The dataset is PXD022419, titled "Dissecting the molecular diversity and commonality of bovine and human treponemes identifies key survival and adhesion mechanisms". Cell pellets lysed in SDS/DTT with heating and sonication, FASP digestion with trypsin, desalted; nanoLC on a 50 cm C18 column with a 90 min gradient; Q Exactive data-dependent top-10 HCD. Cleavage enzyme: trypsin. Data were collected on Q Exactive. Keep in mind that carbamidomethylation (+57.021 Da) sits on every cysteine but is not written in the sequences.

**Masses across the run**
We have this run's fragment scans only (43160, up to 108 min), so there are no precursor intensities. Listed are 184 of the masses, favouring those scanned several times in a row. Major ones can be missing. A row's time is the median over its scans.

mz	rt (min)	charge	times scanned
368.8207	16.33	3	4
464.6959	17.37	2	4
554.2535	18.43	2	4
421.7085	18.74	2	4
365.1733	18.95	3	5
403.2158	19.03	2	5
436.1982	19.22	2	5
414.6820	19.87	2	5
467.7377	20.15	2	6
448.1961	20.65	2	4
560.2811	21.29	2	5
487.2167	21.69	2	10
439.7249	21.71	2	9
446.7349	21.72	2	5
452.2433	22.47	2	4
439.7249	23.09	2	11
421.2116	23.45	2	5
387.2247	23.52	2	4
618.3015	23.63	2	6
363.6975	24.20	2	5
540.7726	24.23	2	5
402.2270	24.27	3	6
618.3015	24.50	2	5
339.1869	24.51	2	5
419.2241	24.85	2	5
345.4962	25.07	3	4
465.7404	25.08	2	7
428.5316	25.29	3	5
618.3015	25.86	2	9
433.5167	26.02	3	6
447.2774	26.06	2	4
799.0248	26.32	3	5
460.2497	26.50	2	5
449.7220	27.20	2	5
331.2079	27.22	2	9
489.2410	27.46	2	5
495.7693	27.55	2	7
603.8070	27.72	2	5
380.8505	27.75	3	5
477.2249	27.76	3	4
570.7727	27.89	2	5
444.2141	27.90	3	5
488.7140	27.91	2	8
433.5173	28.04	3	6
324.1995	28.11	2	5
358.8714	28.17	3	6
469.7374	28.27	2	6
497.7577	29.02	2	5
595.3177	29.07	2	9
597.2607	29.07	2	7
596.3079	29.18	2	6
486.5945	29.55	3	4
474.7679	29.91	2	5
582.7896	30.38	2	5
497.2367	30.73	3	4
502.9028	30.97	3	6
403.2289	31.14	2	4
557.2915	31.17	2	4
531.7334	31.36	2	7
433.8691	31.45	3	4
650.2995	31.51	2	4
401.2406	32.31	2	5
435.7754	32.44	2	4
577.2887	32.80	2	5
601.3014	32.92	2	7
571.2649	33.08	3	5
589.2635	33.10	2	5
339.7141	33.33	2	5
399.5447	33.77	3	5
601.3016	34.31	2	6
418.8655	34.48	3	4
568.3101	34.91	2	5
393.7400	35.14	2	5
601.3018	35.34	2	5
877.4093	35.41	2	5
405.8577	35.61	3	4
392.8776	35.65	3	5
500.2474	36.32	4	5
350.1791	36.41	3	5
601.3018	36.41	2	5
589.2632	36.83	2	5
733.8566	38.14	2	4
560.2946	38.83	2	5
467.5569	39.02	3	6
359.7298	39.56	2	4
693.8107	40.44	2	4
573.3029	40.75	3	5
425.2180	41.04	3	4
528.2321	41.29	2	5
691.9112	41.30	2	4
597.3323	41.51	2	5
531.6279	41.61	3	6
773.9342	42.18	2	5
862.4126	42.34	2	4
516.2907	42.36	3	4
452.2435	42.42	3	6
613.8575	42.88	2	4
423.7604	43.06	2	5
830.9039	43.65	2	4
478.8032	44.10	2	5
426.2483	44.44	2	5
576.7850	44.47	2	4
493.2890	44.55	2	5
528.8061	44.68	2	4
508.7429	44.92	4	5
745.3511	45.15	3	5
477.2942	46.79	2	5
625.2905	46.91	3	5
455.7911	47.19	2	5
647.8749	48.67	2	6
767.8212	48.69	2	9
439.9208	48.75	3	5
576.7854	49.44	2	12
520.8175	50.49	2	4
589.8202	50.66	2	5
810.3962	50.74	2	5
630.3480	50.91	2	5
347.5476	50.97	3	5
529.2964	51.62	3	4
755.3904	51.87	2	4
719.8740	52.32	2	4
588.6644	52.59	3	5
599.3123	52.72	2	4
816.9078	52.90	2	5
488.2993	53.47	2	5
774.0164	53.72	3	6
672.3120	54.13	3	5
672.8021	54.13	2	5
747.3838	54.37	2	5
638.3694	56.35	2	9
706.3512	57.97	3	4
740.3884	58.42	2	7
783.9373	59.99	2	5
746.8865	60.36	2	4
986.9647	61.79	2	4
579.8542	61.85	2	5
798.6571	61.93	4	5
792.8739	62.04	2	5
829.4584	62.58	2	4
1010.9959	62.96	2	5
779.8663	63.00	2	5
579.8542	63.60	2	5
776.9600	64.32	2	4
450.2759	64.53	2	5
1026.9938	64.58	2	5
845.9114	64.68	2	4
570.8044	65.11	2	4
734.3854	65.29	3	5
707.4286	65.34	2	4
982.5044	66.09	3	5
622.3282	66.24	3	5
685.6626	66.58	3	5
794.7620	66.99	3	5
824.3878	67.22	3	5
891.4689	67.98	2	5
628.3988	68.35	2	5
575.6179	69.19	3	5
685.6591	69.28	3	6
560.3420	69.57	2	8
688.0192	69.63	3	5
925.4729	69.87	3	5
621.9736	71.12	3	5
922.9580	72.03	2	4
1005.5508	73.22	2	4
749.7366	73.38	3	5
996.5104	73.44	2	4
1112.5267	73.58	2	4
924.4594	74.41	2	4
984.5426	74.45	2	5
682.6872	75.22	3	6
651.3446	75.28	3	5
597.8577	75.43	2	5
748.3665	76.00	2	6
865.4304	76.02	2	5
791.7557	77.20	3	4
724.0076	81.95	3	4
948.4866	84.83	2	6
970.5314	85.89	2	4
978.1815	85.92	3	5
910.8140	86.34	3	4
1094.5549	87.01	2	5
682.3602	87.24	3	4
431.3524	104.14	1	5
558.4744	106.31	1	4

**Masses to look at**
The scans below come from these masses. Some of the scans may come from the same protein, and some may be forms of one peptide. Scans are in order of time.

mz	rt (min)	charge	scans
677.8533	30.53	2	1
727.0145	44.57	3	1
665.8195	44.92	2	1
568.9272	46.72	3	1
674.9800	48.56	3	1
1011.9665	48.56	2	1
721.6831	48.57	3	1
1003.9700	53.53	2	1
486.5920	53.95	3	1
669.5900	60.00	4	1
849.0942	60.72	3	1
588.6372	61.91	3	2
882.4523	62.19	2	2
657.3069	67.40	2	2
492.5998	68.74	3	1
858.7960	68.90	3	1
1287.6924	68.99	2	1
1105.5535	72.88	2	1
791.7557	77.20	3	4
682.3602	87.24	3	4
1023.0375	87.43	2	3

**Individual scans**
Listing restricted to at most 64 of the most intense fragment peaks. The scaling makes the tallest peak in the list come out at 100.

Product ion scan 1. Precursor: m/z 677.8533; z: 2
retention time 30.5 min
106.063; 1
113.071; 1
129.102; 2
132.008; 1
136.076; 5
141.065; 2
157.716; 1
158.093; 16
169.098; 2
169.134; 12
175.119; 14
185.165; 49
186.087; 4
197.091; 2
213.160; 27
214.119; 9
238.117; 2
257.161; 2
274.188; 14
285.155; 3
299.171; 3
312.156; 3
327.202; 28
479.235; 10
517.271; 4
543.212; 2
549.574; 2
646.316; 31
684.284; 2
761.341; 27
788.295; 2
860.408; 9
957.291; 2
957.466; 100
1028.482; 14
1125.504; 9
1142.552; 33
Ions assigned:
- 175.119: y1
- 274.188: y2
- 517.271: y4
- 646.316: y5
- 761.341: y6
- 860.408: y7
- 957.466: y8
- 479.235: y8^2+
- 1142.552: y10
- 213.160: b2
- 327.202: b3
- 158.093: y1-NH3
- 257.161: y2-NH3
- 1125.504: y10-NH3
- 185.165: a2
- 169.098: int(AP)
- 186.087: int(NA)
- 214.119: int(VN)
- 285.155: int(VNA)
- 312.156: int(PVD)
- 684.284: int(PVDENE)
Peptide call: IVNAPVDENEVR (0.99)
Source protein: Uncharacterized protein (TPE_0577, S5ZYF6, Treponema pedis)

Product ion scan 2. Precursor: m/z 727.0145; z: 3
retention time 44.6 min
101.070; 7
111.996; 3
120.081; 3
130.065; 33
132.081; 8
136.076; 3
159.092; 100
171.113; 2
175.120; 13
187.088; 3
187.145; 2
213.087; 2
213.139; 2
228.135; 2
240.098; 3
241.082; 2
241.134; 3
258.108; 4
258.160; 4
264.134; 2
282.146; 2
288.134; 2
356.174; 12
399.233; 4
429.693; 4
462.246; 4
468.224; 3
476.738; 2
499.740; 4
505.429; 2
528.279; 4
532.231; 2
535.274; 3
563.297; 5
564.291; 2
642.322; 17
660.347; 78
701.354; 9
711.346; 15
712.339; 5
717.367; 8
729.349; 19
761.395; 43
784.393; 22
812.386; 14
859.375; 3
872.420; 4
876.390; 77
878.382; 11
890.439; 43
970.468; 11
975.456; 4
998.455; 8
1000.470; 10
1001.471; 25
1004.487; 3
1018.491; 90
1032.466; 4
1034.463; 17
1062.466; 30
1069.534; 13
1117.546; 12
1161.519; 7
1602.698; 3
Ions assigned:
- 175.120: y1
- 462.246: y3
- 563.297: y4
- 282.146: y4^2+
- 660.347: y5
- 761.395: y6
- 890.439: y7
- 1018.491: y8
- 1117.546: y9
- 399.233: b3
- 528.279: b4
- 642.322: b5
- 729.349: b6
- 876.390: b7
- 1062.466: b8
- 1161.519: b9
- 872.420: y7-H2O
- 1000.470: y8-H2O
- 1001.471: y8-NH3
- 711.346: b6-H2O
- 712.339: b6-NH3
- 356.174: b6-H2O^2+
- 812.386: b7-CH4SO
- 859.375: b7-NH3
- 429.693: b7-H2O^2+
- 701.354: a6
- 228.135: int(VQ)
- 240.098: int(QE-H2O)
- 258.108: int(QE)
- 288.134: int(TW)
- 101.070: imm(Q)
- 159.092: imm(W)
Peptide call: RLEENSM(ox)WVQETPTTWR (0.99)
Source protein: Rubrerythrin (TPE_1538, S6A051, Treponema pedis)

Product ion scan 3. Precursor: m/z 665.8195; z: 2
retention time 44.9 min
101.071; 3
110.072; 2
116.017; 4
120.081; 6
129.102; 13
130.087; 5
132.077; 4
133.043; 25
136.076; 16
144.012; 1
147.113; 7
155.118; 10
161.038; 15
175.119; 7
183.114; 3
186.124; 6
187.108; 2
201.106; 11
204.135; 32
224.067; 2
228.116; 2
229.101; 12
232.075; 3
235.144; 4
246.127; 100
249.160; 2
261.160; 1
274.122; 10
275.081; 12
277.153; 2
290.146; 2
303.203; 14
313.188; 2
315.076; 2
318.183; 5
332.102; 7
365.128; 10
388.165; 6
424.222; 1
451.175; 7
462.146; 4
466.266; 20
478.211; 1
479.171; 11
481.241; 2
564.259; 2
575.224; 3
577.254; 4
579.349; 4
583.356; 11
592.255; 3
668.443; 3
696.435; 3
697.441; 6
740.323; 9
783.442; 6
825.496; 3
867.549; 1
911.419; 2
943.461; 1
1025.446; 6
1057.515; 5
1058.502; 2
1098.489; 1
Ions assigned:
- 147.113: y1
- 204.135: y2
- 303.203: y3
- 466.266: y4
- 579.349: y5
- 783.442: y7
- 1057.515: y9
- 274.122: b2
- 388.165: b3
- 129.102: y1-H2O
- 130.087: y1-NH3
- 186.124: y2-H2O
- 187.108: y2-NH3
- 133.043: a1
- 246.127: a2
- 249.160: int(IY-CO)
- 261.160: int(FI)
- 275.081: int(NC)
- 277.153: int(IY)
- 318.183: int(GFI)
- 332.102: int(NCG)
- 365.128: int(CGF)
- 424.222: int(FIY)
- 478.211: int(CGFI)
- 479.171: int(NCGF)
- 120.081: imm(F)
- 136.076: imm(Y)
Peptide call: CINCGFIYVGK (0.99)
Source protein: Rubrerythrin (TPE_1538, S6A051, Treponema pedis)

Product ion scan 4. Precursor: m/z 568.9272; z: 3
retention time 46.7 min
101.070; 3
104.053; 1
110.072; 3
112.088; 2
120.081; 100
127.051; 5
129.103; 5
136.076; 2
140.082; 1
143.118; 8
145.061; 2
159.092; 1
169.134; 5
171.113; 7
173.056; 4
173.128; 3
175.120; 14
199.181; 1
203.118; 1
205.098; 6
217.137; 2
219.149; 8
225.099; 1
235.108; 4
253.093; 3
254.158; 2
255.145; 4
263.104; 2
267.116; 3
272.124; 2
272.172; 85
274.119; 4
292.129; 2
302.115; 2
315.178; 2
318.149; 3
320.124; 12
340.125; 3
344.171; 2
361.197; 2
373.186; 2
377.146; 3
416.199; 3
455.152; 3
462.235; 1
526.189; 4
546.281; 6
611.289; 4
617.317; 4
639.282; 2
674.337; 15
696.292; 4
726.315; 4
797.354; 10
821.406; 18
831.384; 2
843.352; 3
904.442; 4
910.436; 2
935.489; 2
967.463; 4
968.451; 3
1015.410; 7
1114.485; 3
Ions assigned:
- 175.120: y1
- 272.172: y2
- 611.289: y5
- 726.315: y6
- 797.354: y7
- 910.436: y8
- 967.463: y9
- 173.056: b2
- 320.124: b3
- 255.145: y2-NH3
- 302.115: b3-H2O
- 145.061: a2
- 292.129: a3
- 143.118: int(GL-CO)
- 171.113: int(GL)
- 205.098: int(FG)
- 225.099: int(SH)
- 235.108: int(DF-CO)
- 253.093: int(HD)
- 263.104: int(DF)
- 272.124: int(VGD)
- 340.125: int(DSH)
- 377.146: int(GDFG)
- 455.152: int(DSHD)
- 110.072: imm(H)
- 112.088: imm(R-NH3)
- 120.081: imm(F)
Peptide call: GDFVGDFGLADSHDPR (0.99)
Source protein: Uncharacterized protein (TPE_0577, S5ZYF6, Treponema pedis)

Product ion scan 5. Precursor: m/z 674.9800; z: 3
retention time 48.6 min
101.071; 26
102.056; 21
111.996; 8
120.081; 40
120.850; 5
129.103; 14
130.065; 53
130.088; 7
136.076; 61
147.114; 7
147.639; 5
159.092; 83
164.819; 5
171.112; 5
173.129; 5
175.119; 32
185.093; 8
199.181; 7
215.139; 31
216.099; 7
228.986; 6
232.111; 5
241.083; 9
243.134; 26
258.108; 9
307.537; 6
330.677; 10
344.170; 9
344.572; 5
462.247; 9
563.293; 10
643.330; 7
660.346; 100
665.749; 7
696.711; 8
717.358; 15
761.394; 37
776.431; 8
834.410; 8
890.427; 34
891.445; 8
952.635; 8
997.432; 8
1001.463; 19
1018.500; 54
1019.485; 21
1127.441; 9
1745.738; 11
Relative to scan 2, the neutral mass is about 156.10 Da lighter. Recurring here: scan 2's y1, y3, y4, y5, y6 and y8. Moved by the same mass: that scan's b3 to 243.134 (b2 here).
Ions assigned:
- 175.119: y1
- 462.247: y3
- 563.293: y4
- 660.346: y5
- 330.677: y5^2+
- 761.394: y6
- 1018.500: y8
- 243.134: b2
- 344.170: y2-NH3
- 1001.463: y8-NH3
- 215.139: a2
- 258.108: int(QE)
- 101.071: imm(Q)
- 102.056: imm(E)
- 159.092: imm(W)
Peptide call: LEENSM(ox)WVQETPTTWR (0.99)
Source protein: Rubrerythrin (TPE_1538, S6A051, Treponema pedis)

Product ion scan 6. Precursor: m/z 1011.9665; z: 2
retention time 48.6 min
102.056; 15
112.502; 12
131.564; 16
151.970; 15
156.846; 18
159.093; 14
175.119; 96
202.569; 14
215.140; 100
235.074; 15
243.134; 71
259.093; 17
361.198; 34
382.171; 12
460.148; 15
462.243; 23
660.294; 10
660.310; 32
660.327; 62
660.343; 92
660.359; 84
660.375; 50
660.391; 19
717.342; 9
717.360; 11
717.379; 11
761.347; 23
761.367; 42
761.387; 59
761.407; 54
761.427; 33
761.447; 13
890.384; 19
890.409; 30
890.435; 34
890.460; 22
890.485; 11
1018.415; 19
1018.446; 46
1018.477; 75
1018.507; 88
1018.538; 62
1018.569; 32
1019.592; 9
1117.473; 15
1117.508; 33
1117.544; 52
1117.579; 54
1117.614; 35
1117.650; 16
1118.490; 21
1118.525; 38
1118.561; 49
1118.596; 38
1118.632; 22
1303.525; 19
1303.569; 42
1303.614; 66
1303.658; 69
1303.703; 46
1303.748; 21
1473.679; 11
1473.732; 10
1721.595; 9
The same neutral mass as scan 5, in a different charge state and at about the same time. The peaks in common include that scan's b2, y1, y3, y5, y6 and y8.
Ions assigned:
- 175.119: y1
- 361.198: y2
- 462.243: y3
- 660.343: y5
- 761.387: y6
- 890.435: y7
- 1018.507: y8
- 1117.579: y9
- 1303.658: y10
- 243.134: b2
- 717.342: y11-NH3^2+
- 215.140: a2
- 102.056: imm(E)
- 159.093: imm(W)
Peptide call: LEENSM(ox)WVQETPTTWR (0.99)
Source protein: Rubrerythrin (TPE_1538, S6A051, Treponema pedis)

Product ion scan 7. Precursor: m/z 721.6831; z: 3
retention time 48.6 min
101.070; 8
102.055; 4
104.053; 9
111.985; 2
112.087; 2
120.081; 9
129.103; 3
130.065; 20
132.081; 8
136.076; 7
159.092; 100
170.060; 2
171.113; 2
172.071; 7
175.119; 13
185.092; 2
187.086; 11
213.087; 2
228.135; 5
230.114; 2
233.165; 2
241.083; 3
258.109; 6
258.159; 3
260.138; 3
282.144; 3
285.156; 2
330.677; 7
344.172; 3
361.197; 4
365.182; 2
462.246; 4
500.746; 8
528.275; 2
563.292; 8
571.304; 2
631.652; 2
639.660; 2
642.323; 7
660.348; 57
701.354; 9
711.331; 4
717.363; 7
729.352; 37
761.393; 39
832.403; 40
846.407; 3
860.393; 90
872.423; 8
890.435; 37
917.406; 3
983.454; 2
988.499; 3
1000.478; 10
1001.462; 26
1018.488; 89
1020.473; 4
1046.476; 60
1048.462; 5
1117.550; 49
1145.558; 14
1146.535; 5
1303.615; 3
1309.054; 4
Against scan 2, this peptide measures about 15.99 Da lighter. Recurring here: scan 2's y1, y3, y4, y5, y6, y7, y8 and y9. Shifted by that mass: scan 2's b7 to 860.393, b8 to 1046.476.
Ions assigned:
- 175.119: y1
- 361.197: y2
- 462.246: y3
- 563.292: y4
- 660.348: y5
- 330.677: y5^2+
- 761.393: y6
- 890.435: y7
- 1018.488: y8
- 1117.550: y9
- 528.275: b4
- 642.323: b5
- 729.352: b6
- 365.182: b6^2+
- 860.393: b7
- 1046.476: b8
- 1145.558: b9
- 344.172: y2-NH3
- 872.423: y7-H2O
- 1000.478: y8-H2O
- 1001.462: y8-NH3
- 500.746: y8-H2O^2+
- 711.331: b6-H2O
- 701.354: a6
- 832.403: a7
- 228.135: int(VQ)
- 230.114: int(QE-CO)
- 258.109: int(QE)
- 101.070: imm(Q)
- 102.055: imm(E)
- 104.053: imm(M)
- 112.087: imm(R-NH3)
- 159.092: imm(W)
Peptide call: RLEENSMWVQETPTTWR (0.99)
Source protein: Rubrerythrin (TPE_1538, S6A051, Treponema pedis)

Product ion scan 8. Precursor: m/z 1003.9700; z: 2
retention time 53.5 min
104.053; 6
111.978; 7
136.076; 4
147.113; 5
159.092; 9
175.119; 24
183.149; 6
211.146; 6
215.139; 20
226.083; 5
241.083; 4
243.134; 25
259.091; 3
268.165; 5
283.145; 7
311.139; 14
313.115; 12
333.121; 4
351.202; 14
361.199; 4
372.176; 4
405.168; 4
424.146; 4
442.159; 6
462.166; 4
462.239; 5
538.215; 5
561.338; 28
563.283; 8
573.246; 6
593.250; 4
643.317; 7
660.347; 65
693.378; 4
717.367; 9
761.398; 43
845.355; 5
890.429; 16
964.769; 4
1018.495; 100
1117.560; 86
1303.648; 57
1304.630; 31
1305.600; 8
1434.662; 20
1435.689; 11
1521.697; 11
Compared with scan 5, the neutral mass is about 15.99 Da lighter. Shared peaks include scan 5's b2, y1, y3, y4, y5, y6 and y8.
Ions assigned:
- 175.119: y1
- 361.199: y2
- 462.239: y3
- 563.283: y4
- 660.347: y5
- 761.398: y6
- 890.429: y7
- 1018.495: y8
- 1117.560: y9
- 1303.648: y10
- 1434.662: y11
- 1521.697: y12
- 243.134: b2
- 372.176: b3
- 573.246: b5
- 643.317: y5-NH3
- 215.139: a2
- 241.083: int(EE-H2O)
- 259.091: int(EE)
- 333.121: int(NSM)
- 462.166: int(ENSM)
- 104.053: imm(M)
- 159.092: imm(W)
Peptide call: LEENSMWVQETPTTWR (0.99)
Source protein: Rubrerythrin (TPE_1538, S6A051, Treponema pedis)

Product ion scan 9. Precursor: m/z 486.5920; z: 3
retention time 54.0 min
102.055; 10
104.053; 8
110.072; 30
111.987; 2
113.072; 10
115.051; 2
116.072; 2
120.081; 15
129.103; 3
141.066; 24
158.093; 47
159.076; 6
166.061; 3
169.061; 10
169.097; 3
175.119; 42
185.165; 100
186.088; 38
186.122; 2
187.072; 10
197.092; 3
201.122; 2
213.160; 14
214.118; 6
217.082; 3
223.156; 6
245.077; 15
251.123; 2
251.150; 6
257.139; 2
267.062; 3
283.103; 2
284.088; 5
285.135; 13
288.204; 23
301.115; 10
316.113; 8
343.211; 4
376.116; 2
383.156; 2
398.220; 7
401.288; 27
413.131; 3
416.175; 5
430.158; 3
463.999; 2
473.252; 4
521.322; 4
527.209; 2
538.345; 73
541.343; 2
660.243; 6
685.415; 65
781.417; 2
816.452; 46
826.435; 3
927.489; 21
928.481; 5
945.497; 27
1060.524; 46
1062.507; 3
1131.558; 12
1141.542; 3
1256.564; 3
Ions assigned:
- 175.119: y1
- 288.204: y2
- 401.288: y3
- 538.345: y4
- 685.415: y5
- 343.211: y5^2+
- 816.452: y6
- 945.497: y7
- 473.252: y7^2+
- 1060.524: y8
- 1131.558: y9
- 213.160: b2
- 158.093: y1-NH3
- 521.322: y4-NH3
- 927.489: y7-H2O
- 185.165: a2
- 159.076: int(AD-CO)
- 186.088: int(NA)
- 186.122: int(VN-CO)
- 187.072: int(AD)
- 214.118: int(VN)
- 217.082: int(DE-CO)
- 223.156: int(HI-CO)
- 245.077: int(DE)
- 251.150: int(HI)
- 257.139: int(FH-CO)
- 285.135: int(FH)
- 301.115: int(NAD)
- 316.113: int(ADE)
- 376.116: int(DEM)
- 398.220: int(FHI)
- 416.175: int(MFH)
- 430.158: int(NADE)
- 102.055: imm(E)
- 104.053: imm(M)
- 110.072: imm(H)
- 120.081: imm(F)
Peptide call: LVNADEMFHILR (0.99)
Source protein: Uncharacterized protein (TPE_0577, S5ZYF6, Treponema pedis)

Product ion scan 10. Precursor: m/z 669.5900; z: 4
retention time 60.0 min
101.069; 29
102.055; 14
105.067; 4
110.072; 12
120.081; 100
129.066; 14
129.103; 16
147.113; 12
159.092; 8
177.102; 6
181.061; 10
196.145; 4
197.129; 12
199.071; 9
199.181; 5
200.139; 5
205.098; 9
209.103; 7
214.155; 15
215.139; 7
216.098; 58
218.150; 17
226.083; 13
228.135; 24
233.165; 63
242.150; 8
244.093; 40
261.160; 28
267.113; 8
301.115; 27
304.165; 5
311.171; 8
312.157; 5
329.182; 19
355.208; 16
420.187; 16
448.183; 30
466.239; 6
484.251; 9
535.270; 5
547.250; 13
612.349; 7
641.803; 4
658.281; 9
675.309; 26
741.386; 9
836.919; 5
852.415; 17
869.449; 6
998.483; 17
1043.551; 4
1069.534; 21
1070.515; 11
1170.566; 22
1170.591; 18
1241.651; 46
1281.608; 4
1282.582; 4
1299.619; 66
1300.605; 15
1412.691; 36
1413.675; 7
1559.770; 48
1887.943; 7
Ions assigned:
- 147.113: y1
- 218.150: y2
- 355.208: y3
- 484.251: y4
- 612.349: y5
- 741.386: y6
- 869.449: y7
- 998.483: y8
- 1069.534: y9
- 535.270: y9^2+
- 1170.566: y10
- 1299.619: y11
- 1412.691: y12
- 1559.770: y13
- 1887.943: y16
- 244.093: b2
- 301.115: b3
- 448.183: b4
- 547.250: b5
- 675.309: b6
- 129.103: y1-H2O
- 200.139: y2-H2O
- 466.239: y4-H2O
- 852.415: y7-NH3
- 1281.608: y11-H2O
- 1282.582: y11-NH3
- 641.803: y11-NH3^2+
- 226.083: b2-H2O
- 658.281: b6-NH3
- 216.098: a2
- 420.187: a4
- 177.102: int(GF-CO)
- 205.098: int(GF)
- 209.103: int(HA)
- 214.155: int(QI-CO)
- 228.135: int(VQ)
- 233.165: int(IF-CO)
- 242.150: int(QI)
- 261.160: int(IF)
- 304.165: int(GFV)
- 311.171: int(QIS-H2O)
- 329.182: int(QIS)
- 102.055: imm(E)
- 110.072: imm(H)
- 120.081: imm(F)
Peptide call: NEGFVQISQIFIETAEQEKEHAK (0.99)
Source protein: Rubrerythrin (TPE_1538, S6A051, Treponema pedis)

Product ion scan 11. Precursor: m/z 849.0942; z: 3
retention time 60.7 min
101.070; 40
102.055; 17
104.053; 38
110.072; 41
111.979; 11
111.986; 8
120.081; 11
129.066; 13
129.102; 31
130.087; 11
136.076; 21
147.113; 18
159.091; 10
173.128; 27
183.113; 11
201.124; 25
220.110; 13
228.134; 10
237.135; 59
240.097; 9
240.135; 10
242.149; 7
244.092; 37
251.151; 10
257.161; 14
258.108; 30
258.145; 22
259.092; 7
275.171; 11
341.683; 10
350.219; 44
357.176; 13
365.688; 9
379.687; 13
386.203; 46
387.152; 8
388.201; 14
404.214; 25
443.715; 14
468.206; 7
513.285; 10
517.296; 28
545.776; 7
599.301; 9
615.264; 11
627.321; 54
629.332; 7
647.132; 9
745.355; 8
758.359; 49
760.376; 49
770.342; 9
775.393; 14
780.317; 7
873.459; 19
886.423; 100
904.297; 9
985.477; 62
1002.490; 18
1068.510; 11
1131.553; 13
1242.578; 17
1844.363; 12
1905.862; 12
Ions assigned:
- 147.113: y1
- 275.171: y2
- 404.214: y3
- 517.296: y4
- 760.376: y6
- 873.459: y7
- 1002.490: y8
- 1131.553: y9
- 237.135: b2
- 350.219: b3
- 513.285: b4
- 627.321: b5
- 758.359: b6
- 379.687: b6^2+
- 886.423: b7
- 443.715: b7^2+
- 985.477: b8
- 129.102: y1-H2O
- 130.087: y1-NH3
- 257.161: y2-H2O
- 258.145: y2-NH3
- 386.203: y3-H2O
- 1242.578: y10-NH3
- 1068.510: b9-H2O
- 173.128: int(VT-CO)
- 183.113: int(VT-H2O)
- 201.124: int(VT)
- 228.134: int(QV)
- 240.097: int(QE-H2O)
- 242.149: int(LQ)
- 244.092: int(NE)
- 251.151: int(HL)
- 258.108: int(QE)
- 259.092: int(EE)
- 357.176: int(ELN)
- 387.152: int(QEE)
- 101.070: imm(Q)
- 102.055: imm(E)
- 104.053: imm(M)
- 110.072: imm(H)
- 136.076: imm(Y)
Peptide call: VHLYNMQVTSLQEELNEIEQK (0.99)
Source protein: Uncharacterized protein (TPE_0577, S5ZYF6, Treponema pedis)

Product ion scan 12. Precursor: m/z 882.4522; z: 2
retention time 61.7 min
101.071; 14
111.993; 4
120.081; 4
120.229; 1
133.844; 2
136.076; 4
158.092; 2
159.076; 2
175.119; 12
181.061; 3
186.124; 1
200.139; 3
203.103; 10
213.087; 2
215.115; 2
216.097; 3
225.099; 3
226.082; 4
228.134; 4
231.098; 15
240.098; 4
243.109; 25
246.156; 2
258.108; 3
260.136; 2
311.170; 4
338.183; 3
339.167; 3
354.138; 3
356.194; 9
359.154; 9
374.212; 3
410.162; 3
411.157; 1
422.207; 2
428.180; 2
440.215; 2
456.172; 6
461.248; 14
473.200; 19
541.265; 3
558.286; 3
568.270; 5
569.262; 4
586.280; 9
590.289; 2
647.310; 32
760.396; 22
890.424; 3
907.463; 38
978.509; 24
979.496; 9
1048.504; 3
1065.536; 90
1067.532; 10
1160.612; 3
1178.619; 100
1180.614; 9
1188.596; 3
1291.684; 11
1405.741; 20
Ions assigned:
- 175.119: y1
- 246.156: y2
- 374.212: y3
- 461.248: y4
- 590.289: y5
- 647.310: y6
- 760.396: y7
- 907.463: y8
- 978.509: y9
- 1065.536: y10
- 1178.619: y11
- 1405.741: y13
- 231.098: b2
- 359.154: b3
- 473.200: b4
- 586.280: b5
- 158.092: y1-NH3
- 1048.504: y10-NH3
- 1160.612: y11-H2O
- 213.087: b2-H2O
- 456.172: b4-NH3
- 568.270: b5-H2O
- 569.262: b5-NH3
- 203.103: a2
- 558.286: a5
- 159.076: int(SA)
- 200.139: int(NI-CO)
- 215.115: int(QN-CO)
- 216.097: int(SQ)
- 228.134: int(NI)
- 240.098: int(EQ-H2O)
- 243.109: int(QN)
- 258.108: int(EQ)
- 356.194: int(QNI)
- 101.071: imm(Q)
- 120.081: imm(F)
Peptide call: TEQNILSAFIGESQAR (0.99)
Source protein: Rubrerythrin (TPE_1538, S6A051, Treponema pedis)

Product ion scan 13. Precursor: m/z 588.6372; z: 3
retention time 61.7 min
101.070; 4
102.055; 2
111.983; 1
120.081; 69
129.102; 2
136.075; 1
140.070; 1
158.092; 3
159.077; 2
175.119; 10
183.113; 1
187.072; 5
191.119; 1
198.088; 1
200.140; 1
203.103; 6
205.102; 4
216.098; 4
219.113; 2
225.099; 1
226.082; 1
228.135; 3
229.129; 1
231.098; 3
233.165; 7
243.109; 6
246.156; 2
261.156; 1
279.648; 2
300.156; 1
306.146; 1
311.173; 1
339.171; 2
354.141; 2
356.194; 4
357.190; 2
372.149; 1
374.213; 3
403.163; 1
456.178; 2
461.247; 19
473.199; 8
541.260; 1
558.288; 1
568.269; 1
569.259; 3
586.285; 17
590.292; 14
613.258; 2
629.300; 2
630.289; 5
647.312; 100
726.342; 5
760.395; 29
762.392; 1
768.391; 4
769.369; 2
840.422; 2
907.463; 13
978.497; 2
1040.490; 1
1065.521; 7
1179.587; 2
The same neutral mass as scan 12, in a different charge state and at about the same time. The peaks in common include that scan's y3, y4, y5, y6, y7, y8, y9 and y10.
Ions assigned:
- 175.119: y1
- 246.156: y2
- 374.213: y3
- 461.247: y4
- 590.292: y5
- 647.312: y6
- 760.395: y7
- 907.463: y8
- 978.497: y9
- 1065.521: y10
- 231.098: b2
- 473.199: b4
- 586.285: b5
- 158.092: y1-NH3
- 229.129: y2-NH3
- 357.190: y3-NH3
- 629.300: y6-H2O
- 630.289: y6-NH3
- 456.178: b4-NH3
- 568.269: b5-H2O
- 569.259: b5-NH3
- 768.391: b7-H2O
- 769.369: b7-NH3
- 203.103: a2
- 558.288: a5
- 159.077: int(SA)
- 187.072: int(GE)
- 191.119: int(AF-CO)
- 198.088: int(SQ-H2O)
- 200.140: int(NI-CO)
- 216.098: int(SQ)
- 219.113: int(AF)
- 228.135: int(NI)
- 243.109: int(QN)
- 300.156: int(IGE)
- 306.146: int(SAF)
- 354.141: int(EQN-H2O)
- 356.194: int(QNI)
- 372.149: int(EQN)
- 101.070: imm(Q)
- 102.055: imm(E)
- 120.081: imm(F)
Peptide call: TEQNILSAFIGESQAR (0.99)
Source protein: Rubrerythrin (TPE_1538, S6A051, Treponema pedis)

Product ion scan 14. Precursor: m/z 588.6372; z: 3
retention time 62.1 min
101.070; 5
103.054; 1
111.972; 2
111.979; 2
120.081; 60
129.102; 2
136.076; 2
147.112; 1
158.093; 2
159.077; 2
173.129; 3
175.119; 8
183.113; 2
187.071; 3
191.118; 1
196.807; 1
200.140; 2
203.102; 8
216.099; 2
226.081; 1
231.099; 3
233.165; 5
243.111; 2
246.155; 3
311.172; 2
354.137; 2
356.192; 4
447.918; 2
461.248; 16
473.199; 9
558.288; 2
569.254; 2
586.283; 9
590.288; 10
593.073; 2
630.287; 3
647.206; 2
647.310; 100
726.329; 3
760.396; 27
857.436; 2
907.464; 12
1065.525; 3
The same precursor as scan 13 and at about the same time. Shared peaks include scan 13's y1, y2, y4, y5, y6, y7, y8 and y10.
Ions assigned:
- 175.119: y1
- 246.155: y2
- 461.248: y4
- 590.288: y5
- 647.310: y6
- 760.396: y7
- 907.464: y8
- 1065.525: y10
- 231.099: b2
- 473.199: b4
- 586.283: b5
- 857.436: b8
- 158.093: y1-NH3
- 630.287: y6-NH3
- 569.254: b5-NH3
- 203.102: a2
- 558.288: a5
- 159.077: int(SA)
- 187.071: int(GE)
- 216.099: int(SQ)
- 243.111: int(QN)
- 356.192: int(QNI)
- 101.070: imm(Q)
- 120.081: imm(F)
Peptide call: TEQNILSAFIGESQAR (0.99)
Source protein: Rubrerythrin (TPE_1538, S6A051, Treponema pedis)

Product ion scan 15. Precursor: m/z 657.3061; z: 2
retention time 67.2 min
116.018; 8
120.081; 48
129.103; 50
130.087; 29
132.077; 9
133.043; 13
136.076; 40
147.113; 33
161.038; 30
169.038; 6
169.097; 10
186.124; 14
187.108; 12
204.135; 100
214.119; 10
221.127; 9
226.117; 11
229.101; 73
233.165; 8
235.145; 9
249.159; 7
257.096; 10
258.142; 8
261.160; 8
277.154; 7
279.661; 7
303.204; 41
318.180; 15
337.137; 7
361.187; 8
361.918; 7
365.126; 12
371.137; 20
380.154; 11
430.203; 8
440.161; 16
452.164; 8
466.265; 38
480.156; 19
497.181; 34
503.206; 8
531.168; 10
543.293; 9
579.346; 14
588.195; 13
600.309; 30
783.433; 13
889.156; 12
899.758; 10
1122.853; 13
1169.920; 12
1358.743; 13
Against scan 3, the neutral mass is about 17.03 Da lighter. Recurring here: that scan's y1, y2, y3, y4, y5 and y7. Shifted by that mass: that scan's b3 to 371.137.
Ions assigned:
- 147.113: y1
- 204.135: y2
- 303.204: y3
- 466.265: y4
- 579.346: y5
- 783.433: y7
- 371.137: b3
- 531.168: b4
- 588.195: b5
- 129.103: y1-H2O
- 130.087: y1-NH3
- 186.124: y2-H2O
- 187.108: y2-NH3
- 133.043: a1
- 233.165: int(FI-CO)
- 249.159: int(IY-CO)
- 261.160: int(FI)
- 277.154: int(IY)
- 318.180: int(GFI)
- 365.126: int(CGF)
- 120.081: imm(F)
- 136.076: imm(Y)
Peptide call: CIN(-nh3)CGFIYVGK (0.70)
Source protein: Rubrerythrin (TPE_1538, S6A051, Treponema pedis), if the peptide is right

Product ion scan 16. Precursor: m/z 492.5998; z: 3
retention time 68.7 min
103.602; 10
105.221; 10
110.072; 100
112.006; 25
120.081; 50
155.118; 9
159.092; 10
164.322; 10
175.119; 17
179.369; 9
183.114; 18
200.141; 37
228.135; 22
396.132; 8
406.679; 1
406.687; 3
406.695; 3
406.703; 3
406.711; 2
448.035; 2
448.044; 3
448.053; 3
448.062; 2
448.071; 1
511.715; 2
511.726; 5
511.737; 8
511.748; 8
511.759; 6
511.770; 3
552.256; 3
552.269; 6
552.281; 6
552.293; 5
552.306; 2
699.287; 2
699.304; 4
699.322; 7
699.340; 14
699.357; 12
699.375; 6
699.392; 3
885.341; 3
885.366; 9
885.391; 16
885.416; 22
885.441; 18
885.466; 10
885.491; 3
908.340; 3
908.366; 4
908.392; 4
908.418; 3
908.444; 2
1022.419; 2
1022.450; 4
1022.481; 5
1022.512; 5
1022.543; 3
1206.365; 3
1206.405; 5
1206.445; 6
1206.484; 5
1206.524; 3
Ions assigned:
- 175.119: y1
- 552.281: y4
- 699.340: y5
- 885.416: y6
- 1022.481: y7
- 511.748: y7^2+
- 228.135: b2
- 200.141: a2
- 110.072: imm(H)
- 120.081: imm(F)
- 159.092: imm(W)
Peptide call: LNLIHWFFTER (0.99)
Source protein: Uncharacterized protein (TPE_0577, S5ZYF6, Treponema pedis)

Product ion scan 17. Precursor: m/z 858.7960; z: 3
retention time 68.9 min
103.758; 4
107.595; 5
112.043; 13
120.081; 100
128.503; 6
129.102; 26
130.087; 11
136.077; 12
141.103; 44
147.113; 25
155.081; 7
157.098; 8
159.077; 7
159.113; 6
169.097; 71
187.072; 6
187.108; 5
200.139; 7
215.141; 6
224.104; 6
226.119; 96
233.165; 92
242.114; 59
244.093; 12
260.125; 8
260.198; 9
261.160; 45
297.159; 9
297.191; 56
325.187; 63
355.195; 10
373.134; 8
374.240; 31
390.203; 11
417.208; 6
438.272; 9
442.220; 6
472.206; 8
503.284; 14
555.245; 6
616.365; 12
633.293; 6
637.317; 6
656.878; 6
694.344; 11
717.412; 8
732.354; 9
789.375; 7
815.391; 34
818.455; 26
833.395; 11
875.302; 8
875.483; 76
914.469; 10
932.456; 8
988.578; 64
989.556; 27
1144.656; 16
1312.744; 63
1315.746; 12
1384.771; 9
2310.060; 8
Ions assigned:
- 147.113: y1
- 260.198: y2
- 374.240: y3
- 503.284: y4
- 616.365: y5
- 717.412: y6
- 818.455: y7
- 875.483: y8
- 988.578: y9
- 1144.656: y11
- 1312.744: y13
- 656.878: y13^2+
- 261.160: b2
- 390.203: b3
- 633.293: b6
- 732.354: b7
- 833.395: b8
- 129.102: y1-H2O
- 130.087: y1-NH3
- 815.391: b8-H2O
- 914.469: b9-H2O
- 233.165: a2
- 141.103: int(AP-CO)
- 157.098: int(GV)
- 159.077: int(SA)
- 159.113: int(VS-CO)
- 169.097: int(AP)
- 187.072: int(EG)
- 187.108: int(VS)
- 215.141: int(TL)
- 226.119: int(PAG)
- 242.114: int(SAT-H2O)
- 244.093: int(EN)
- 260.125: int(SAT)
- 325.187: int(PAGV)
- 373.134: int(EGGE)
- 438.272: int(PAGVI)
- 120.081: imm(F)
Peptide call: FLEGGEVTVSATAPAGVIGTTLENLK (0.99)
Source protein: Rubrerythrin (TPE_1538, S6A051, Treponema pedis)

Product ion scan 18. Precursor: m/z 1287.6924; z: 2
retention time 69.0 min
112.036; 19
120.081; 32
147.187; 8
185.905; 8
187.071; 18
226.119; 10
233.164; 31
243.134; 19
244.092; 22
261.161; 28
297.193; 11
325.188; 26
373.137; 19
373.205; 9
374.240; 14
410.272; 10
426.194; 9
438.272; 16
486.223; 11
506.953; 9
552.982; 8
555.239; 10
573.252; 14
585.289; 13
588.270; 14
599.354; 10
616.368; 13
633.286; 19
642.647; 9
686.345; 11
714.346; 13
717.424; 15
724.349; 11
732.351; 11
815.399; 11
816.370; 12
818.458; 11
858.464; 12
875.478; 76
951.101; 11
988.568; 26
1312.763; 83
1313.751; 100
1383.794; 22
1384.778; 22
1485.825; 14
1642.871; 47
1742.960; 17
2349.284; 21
The same neutral mass as scan 17, at another charge and at about the same time. The peaks in common include scan 17's b7, y3, y5, y6, y7, y8, y9 and y13.
Ions assigned:
- 374.240: y3
- 616.368: y5
- 717.424: y6
- 818.458: y7
- 875.478: y8
- 988.568: y9
- 1312.763: y13
- 1383.794: y14
- 1642.871: y17
- 261.161: b2
- 633.286: b6
- 732.351: b7
- 858.464: y8-NH3
- 714.346: b7-H2O
- 815.399: b8-H2O
- 233.164: a2
- 187.071: int(EG)
- 226.119: int(PAG)
- 243.134: int(LE)
- 244.092: int(EN)
- 325.188: int(PAGV)
- 373.137: int(EGGE)
- 438.272: int(PAGVI)
- 120.081: imm(F)
Peptide call: FLEGGEVTVSATAPAGVIGTTLENLK (0.90)
Source protein: Rubrerythrin (TPE_1538, S6A051, Treponema pedis)

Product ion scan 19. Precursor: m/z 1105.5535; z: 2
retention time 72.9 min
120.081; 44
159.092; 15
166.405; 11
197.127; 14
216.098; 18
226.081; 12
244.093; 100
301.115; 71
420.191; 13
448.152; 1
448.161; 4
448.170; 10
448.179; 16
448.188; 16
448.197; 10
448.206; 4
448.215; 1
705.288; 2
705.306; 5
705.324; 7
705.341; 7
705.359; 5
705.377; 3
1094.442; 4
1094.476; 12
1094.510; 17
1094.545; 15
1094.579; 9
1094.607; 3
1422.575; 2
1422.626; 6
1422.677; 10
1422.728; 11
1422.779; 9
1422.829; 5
Against scan 10, this peptide measures about 465.24 Da lighter. The peaks in common include that scan's b2, b3 and b4. Shifted by that mass: scan 10's y10 to 705.341 (y6 here), y13 to 1094.545 (y9 here), y16 to 1422.728 (y12 here).
Ions assigned:
- 705.341: y6
- 1094.545: y9
- 1422.728: y12
- 244.093: b2
- 301.115: b3
- 448.179: b4
- 226.081: b2-H2O
- 216.098: a2
- 420.191: a4
- 120.081: imm(F)
Peptide call: NEGFVQISQIFIETAEQEK (0.90)
Source protein: Rubrerythrin (TPE_1538, S6A051, Treponema pedis)

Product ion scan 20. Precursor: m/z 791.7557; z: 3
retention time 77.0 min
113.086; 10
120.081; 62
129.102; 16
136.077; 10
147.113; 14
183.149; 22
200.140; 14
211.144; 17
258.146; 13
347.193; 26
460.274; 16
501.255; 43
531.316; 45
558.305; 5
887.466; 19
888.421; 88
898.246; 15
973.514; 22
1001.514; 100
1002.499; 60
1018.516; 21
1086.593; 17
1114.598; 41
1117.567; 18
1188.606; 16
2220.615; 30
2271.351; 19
Ions assigned:
- 147.113: y1
- 347.193: y3
- 460.274: y4
- 531.316: y5
- 887.466: y8
- 1018.516: y9
- 1188.606: y11
- 888.421: b8
- 1001.514: b9
- 501.255: b9^2+
- 1114.598: b10
- 129.102: y1-H2O
- 258.146: y2-H2O
- 973.514: a9
- 1086.593: a10
- 183.149: int(PL-CO)
- 211.144: int(PL)
- 120.081: imm(F)
Peptide call: TAREEGFPLIAAVMENIAIAEK (0.90)
Source protein: Rubrerythrin (TPE_1538, S6A051, Treponema pedis)

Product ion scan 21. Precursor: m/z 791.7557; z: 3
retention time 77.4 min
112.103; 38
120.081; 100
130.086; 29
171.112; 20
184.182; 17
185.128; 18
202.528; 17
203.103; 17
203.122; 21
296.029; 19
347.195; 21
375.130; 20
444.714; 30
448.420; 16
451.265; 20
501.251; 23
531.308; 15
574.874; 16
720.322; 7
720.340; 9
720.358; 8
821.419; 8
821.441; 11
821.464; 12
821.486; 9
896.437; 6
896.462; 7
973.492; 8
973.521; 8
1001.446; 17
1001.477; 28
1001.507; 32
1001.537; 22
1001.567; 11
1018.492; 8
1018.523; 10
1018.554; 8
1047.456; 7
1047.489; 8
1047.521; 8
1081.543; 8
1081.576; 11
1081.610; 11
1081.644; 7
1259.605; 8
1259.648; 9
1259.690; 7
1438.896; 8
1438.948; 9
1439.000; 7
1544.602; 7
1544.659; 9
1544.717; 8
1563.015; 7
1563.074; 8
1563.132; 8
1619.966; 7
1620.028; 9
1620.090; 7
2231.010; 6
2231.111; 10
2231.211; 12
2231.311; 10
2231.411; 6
Same precursor as scan 20 and at about the same time. Shared peaks include scan 20's b9, b9^2+, y3, y5 and y9.
Ions assigned:
- 347.195: y3
- 531.308: y5
- 1018.523: y9
- 1259.648: y12
- 444.714: b8^2+
- 1001.507: b9
- 501.251: b9^2+
- 130.086: y1-NH3
- 375.130: int(MEN)
- 120.081: imm(F)
Peptide call: TAREEGFPLIAAVMENIAIAEK (0.90)
Source protein: Rubrerythrin (TPE_1538, S6A051, Treponema pedis)

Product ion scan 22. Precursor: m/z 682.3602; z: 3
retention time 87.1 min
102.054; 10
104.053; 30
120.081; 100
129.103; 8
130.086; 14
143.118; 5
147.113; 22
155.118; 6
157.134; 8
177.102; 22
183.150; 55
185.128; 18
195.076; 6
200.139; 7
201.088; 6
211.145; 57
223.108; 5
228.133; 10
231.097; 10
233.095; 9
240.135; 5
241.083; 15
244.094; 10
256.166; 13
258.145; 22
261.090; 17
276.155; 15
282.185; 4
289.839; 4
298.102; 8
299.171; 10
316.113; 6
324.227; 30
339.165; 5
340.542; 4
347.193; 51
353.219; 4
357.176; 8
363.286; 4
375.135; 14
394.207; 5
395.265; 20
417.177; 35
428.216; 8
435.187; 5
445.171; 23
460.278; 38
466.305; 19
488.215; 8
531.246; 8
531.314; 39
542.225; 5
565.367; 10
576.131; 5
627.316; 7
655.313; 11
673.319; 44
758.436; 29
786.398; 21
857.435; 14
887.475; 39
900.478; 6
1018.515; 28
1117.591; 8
Against scan 20, the neutral mass is about 328.19 Da lighter. Recurring here: that scan's y1, y3, y4, y5, y8 and y9. Shifted by that mass: that scan's b9 to 673.319 (b6 here), b10 to 786.398 (b7 here).
Ions assigned:
- 147.113: y1
- 276.155: y2
- 347.193: y3
- 460.278: y4
- 531.314: y5
- 758.436: y7
- 887.475: y8
- 1018.515: y9
- 1117.591: y10
- 316.113: b3
- 673.319: b6
- 786.398: b7
- 857.435: b8
- 129.103: y1-H2O
- 130.086: y1-NH3
- 258.145: y2-H2O
- 241.083: b2-H2O
- 298.102: b3-H2O
- 445.171: b4-H2O
- 542.225: b5-H2O
- 655.313: b6-H2O
- 102.054: a1
- 231.097: a2
- 157.134: int(IA-CO)
- 183.150: int(PL-CO)
- 185.128: int(IA)
- 200.139: int(NI-CO)
- 201.088: int(AE)
- 211.145: int(PL)
- 228.133: int(NI)
- 233.095: int(ME-CO)
- 244.094: int(EN)
- 256.166: int(IAA)
- 261.090: int(ME)
- 299.171: int(NIA)
- 324.227: int(PLI)
- 339.165: int(ENI-H2O)
- 357.176: int(ENI)
- 375.135: int(MEN)
- 395.265: int(PLIA)
- 428.216: int(ENIA)
- 466.305: int(PLIAA)
- 488.215: int(MENI)
- 565.367: int(PLIAAV)
- 104.053: imm(M)
- 120.081: imm(F)
Peptide call: EEGFPLIAAVMENIAIAEK (0.99)
Source protein: Rubrerythrin (TPE_1538, S6A051, Treponema pedis)

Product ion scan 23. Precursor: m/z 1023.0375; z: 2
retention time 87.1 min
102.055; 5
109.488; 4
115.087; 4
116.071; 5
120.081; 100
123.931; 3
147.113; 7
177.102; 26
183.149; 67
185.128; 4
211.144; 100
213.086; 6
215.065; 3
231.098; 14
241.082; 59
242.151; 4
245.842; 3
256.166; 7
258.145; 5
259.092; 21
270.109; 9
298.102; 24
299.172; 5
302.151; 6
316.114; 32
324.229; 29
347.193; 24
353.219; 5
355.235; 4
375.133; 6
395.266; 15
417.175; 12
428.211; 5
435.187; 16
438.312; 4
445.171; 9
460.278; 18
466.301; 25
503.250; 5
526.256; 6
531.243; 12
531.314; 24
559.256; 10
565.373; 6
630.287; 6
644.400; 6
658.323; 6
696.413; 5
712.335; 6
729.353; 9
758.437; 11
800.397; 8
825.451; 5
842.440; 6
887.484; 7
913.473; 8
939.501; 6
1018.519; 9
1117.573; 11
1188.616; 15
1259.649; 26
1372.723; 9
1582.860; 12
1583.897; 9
Same neutral mass as scan 22, in a different charge state and at about the same time. Recurring here: scan 22's y1, y3, y4, y5, y7, y8, y9 and y10.
Ions assigned:
- 147.113: y1
- 347.193: y3
- 460.278: y4
- 531.314: y5
- 644.400: y6
- 758.437: y7
- 887.484: y8
- 1018.519: y9
- 1117.573: y10
- 1188.616: y11
- 1259.649: y12
- 1372.723: y13
- 1582.860: y15
- 259.092: b2
- 316.114: b3
- 258.145: y2-H2O
- 241.082: b2-H2O
- 298.102: b3-H2O
- 445.171: b4-H2O
- 102.055: a1
- 231.098: a2
- 183.149: int(PL-CO)
- 185.128: int(IA)
- 211.144: int(PL)
- 242.151: int(AAV)
- 256.166: int(IAA)
- 299.172: int(NIA)
- 302.151: int(GFP)
- 324.229: int(PLI)
- 355.235: int(IAAV)
- 375.133: int(MEN)
- 395.266: int(PLIA)
- 428.211: int(ENIA)
- 466.301: int(PLIAA)
- 565.373: int(PLIAAV)
- 120.081: imm(F)
Peptide call: EEGFPLIAAVMENIAIAEK (0.99)
Source protein: Rubrerythrin (TPE_1538, S6A051, Treponema pedis)

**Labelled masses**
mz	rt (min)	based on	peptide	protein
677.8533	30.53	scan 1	IVNAPVDENEVR	Uncharacterized protein (S5ZYF6)
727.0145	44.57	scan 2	RLEENSM(ox)WVQETPTTWR	Rubrerythrin (S6A051)
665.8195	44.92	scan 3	CINCGFIYVGK	Rubrerythrin (S6A051)
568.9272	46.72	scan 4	GDFVGDFGLADSHDPR	Uncharacterized protein (S5ZYF6)
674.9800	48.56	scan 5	LEENSM(ox)WVQETPTTWR	Rubrerythrin (S6A051)
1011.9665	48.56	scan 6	LEENSM(ox)WVQETPTTWR	Rubrerythrin (S6A051)
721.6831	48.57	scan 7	RLEENSMWVQETPTTWR	Rubrerythrin (S6A051)
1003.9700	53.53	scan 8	LEENSMWVQETPTTWR	Rubrerythrin (S6A051)
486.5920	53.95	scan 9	LVNADEMFHILR	Uncharacterized protein (S5ZYF6)
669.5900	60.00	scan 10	NEGFVQISQIFIETAEQEKEHAK	Rubrerythrin (S6A051)
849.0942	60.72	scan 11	VHLYNMQVTSLQEELNEIEQK	Uncharacterized protein (S5ZYF6)
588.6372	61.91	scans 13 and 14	TEQNILSAFIGESQAR	Rubrerythrin (S6A051)
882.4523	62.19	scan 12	TEQNILSAFIGESQAR	Rubrerythrin (S6A051)
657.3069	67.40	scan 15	CIN(-nh3)CGFIYVGK (uncertain)	Rubrerythrin (S6A051), if the peptide is right
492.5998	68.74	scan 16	LNLIHWFFTER	Uncharacterized protein (S5ZYF6)
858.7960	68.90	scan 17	FLEGGEVTVSATAPAGVIGTTLENLK	Rubrerythrin (S6A051)
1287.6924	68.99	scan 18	FLEGGEVTVSATAPAGVIGTTLENLK	Rubrerythrin (S6A051)
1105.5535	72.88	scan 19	NEGFVQISQIFIETAEQEK	Rubrerythrin (S6A051)
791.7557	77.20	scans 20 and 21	TAREEGFPLIAAVMENIAIAEK	Rubrerythrin (S6A051)
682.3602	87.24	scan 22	EEGFPLIAAVMENIAIAEK	Rubrerythrin (S6A051)
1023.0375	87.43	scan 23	EEGFPLIAAVMENIAIAEK	Rubrerythrin (S6A051)

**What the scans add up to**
- Scans 1, 4, 9, 11 and 16: 5 peptides of Uncharacterized protein (TPE_0577, S5ZYF6, Treponema pedis). These scans cover residues 79-99 and 137-187 of its 203 residues.
- Scans 2, 3, 5, 6, 7, 8, 10, 12, 13, 14, 17, 18, 19, 20, 21, 22 and 23: 9 peptides of Rubrerythrin (TPE_1538, S6A051, Treponema pedis). These scans cover residues 9-24, 36-58, 63-88, 108-129 and 141-168 of its 191 residues. Scan 15 may belong here too.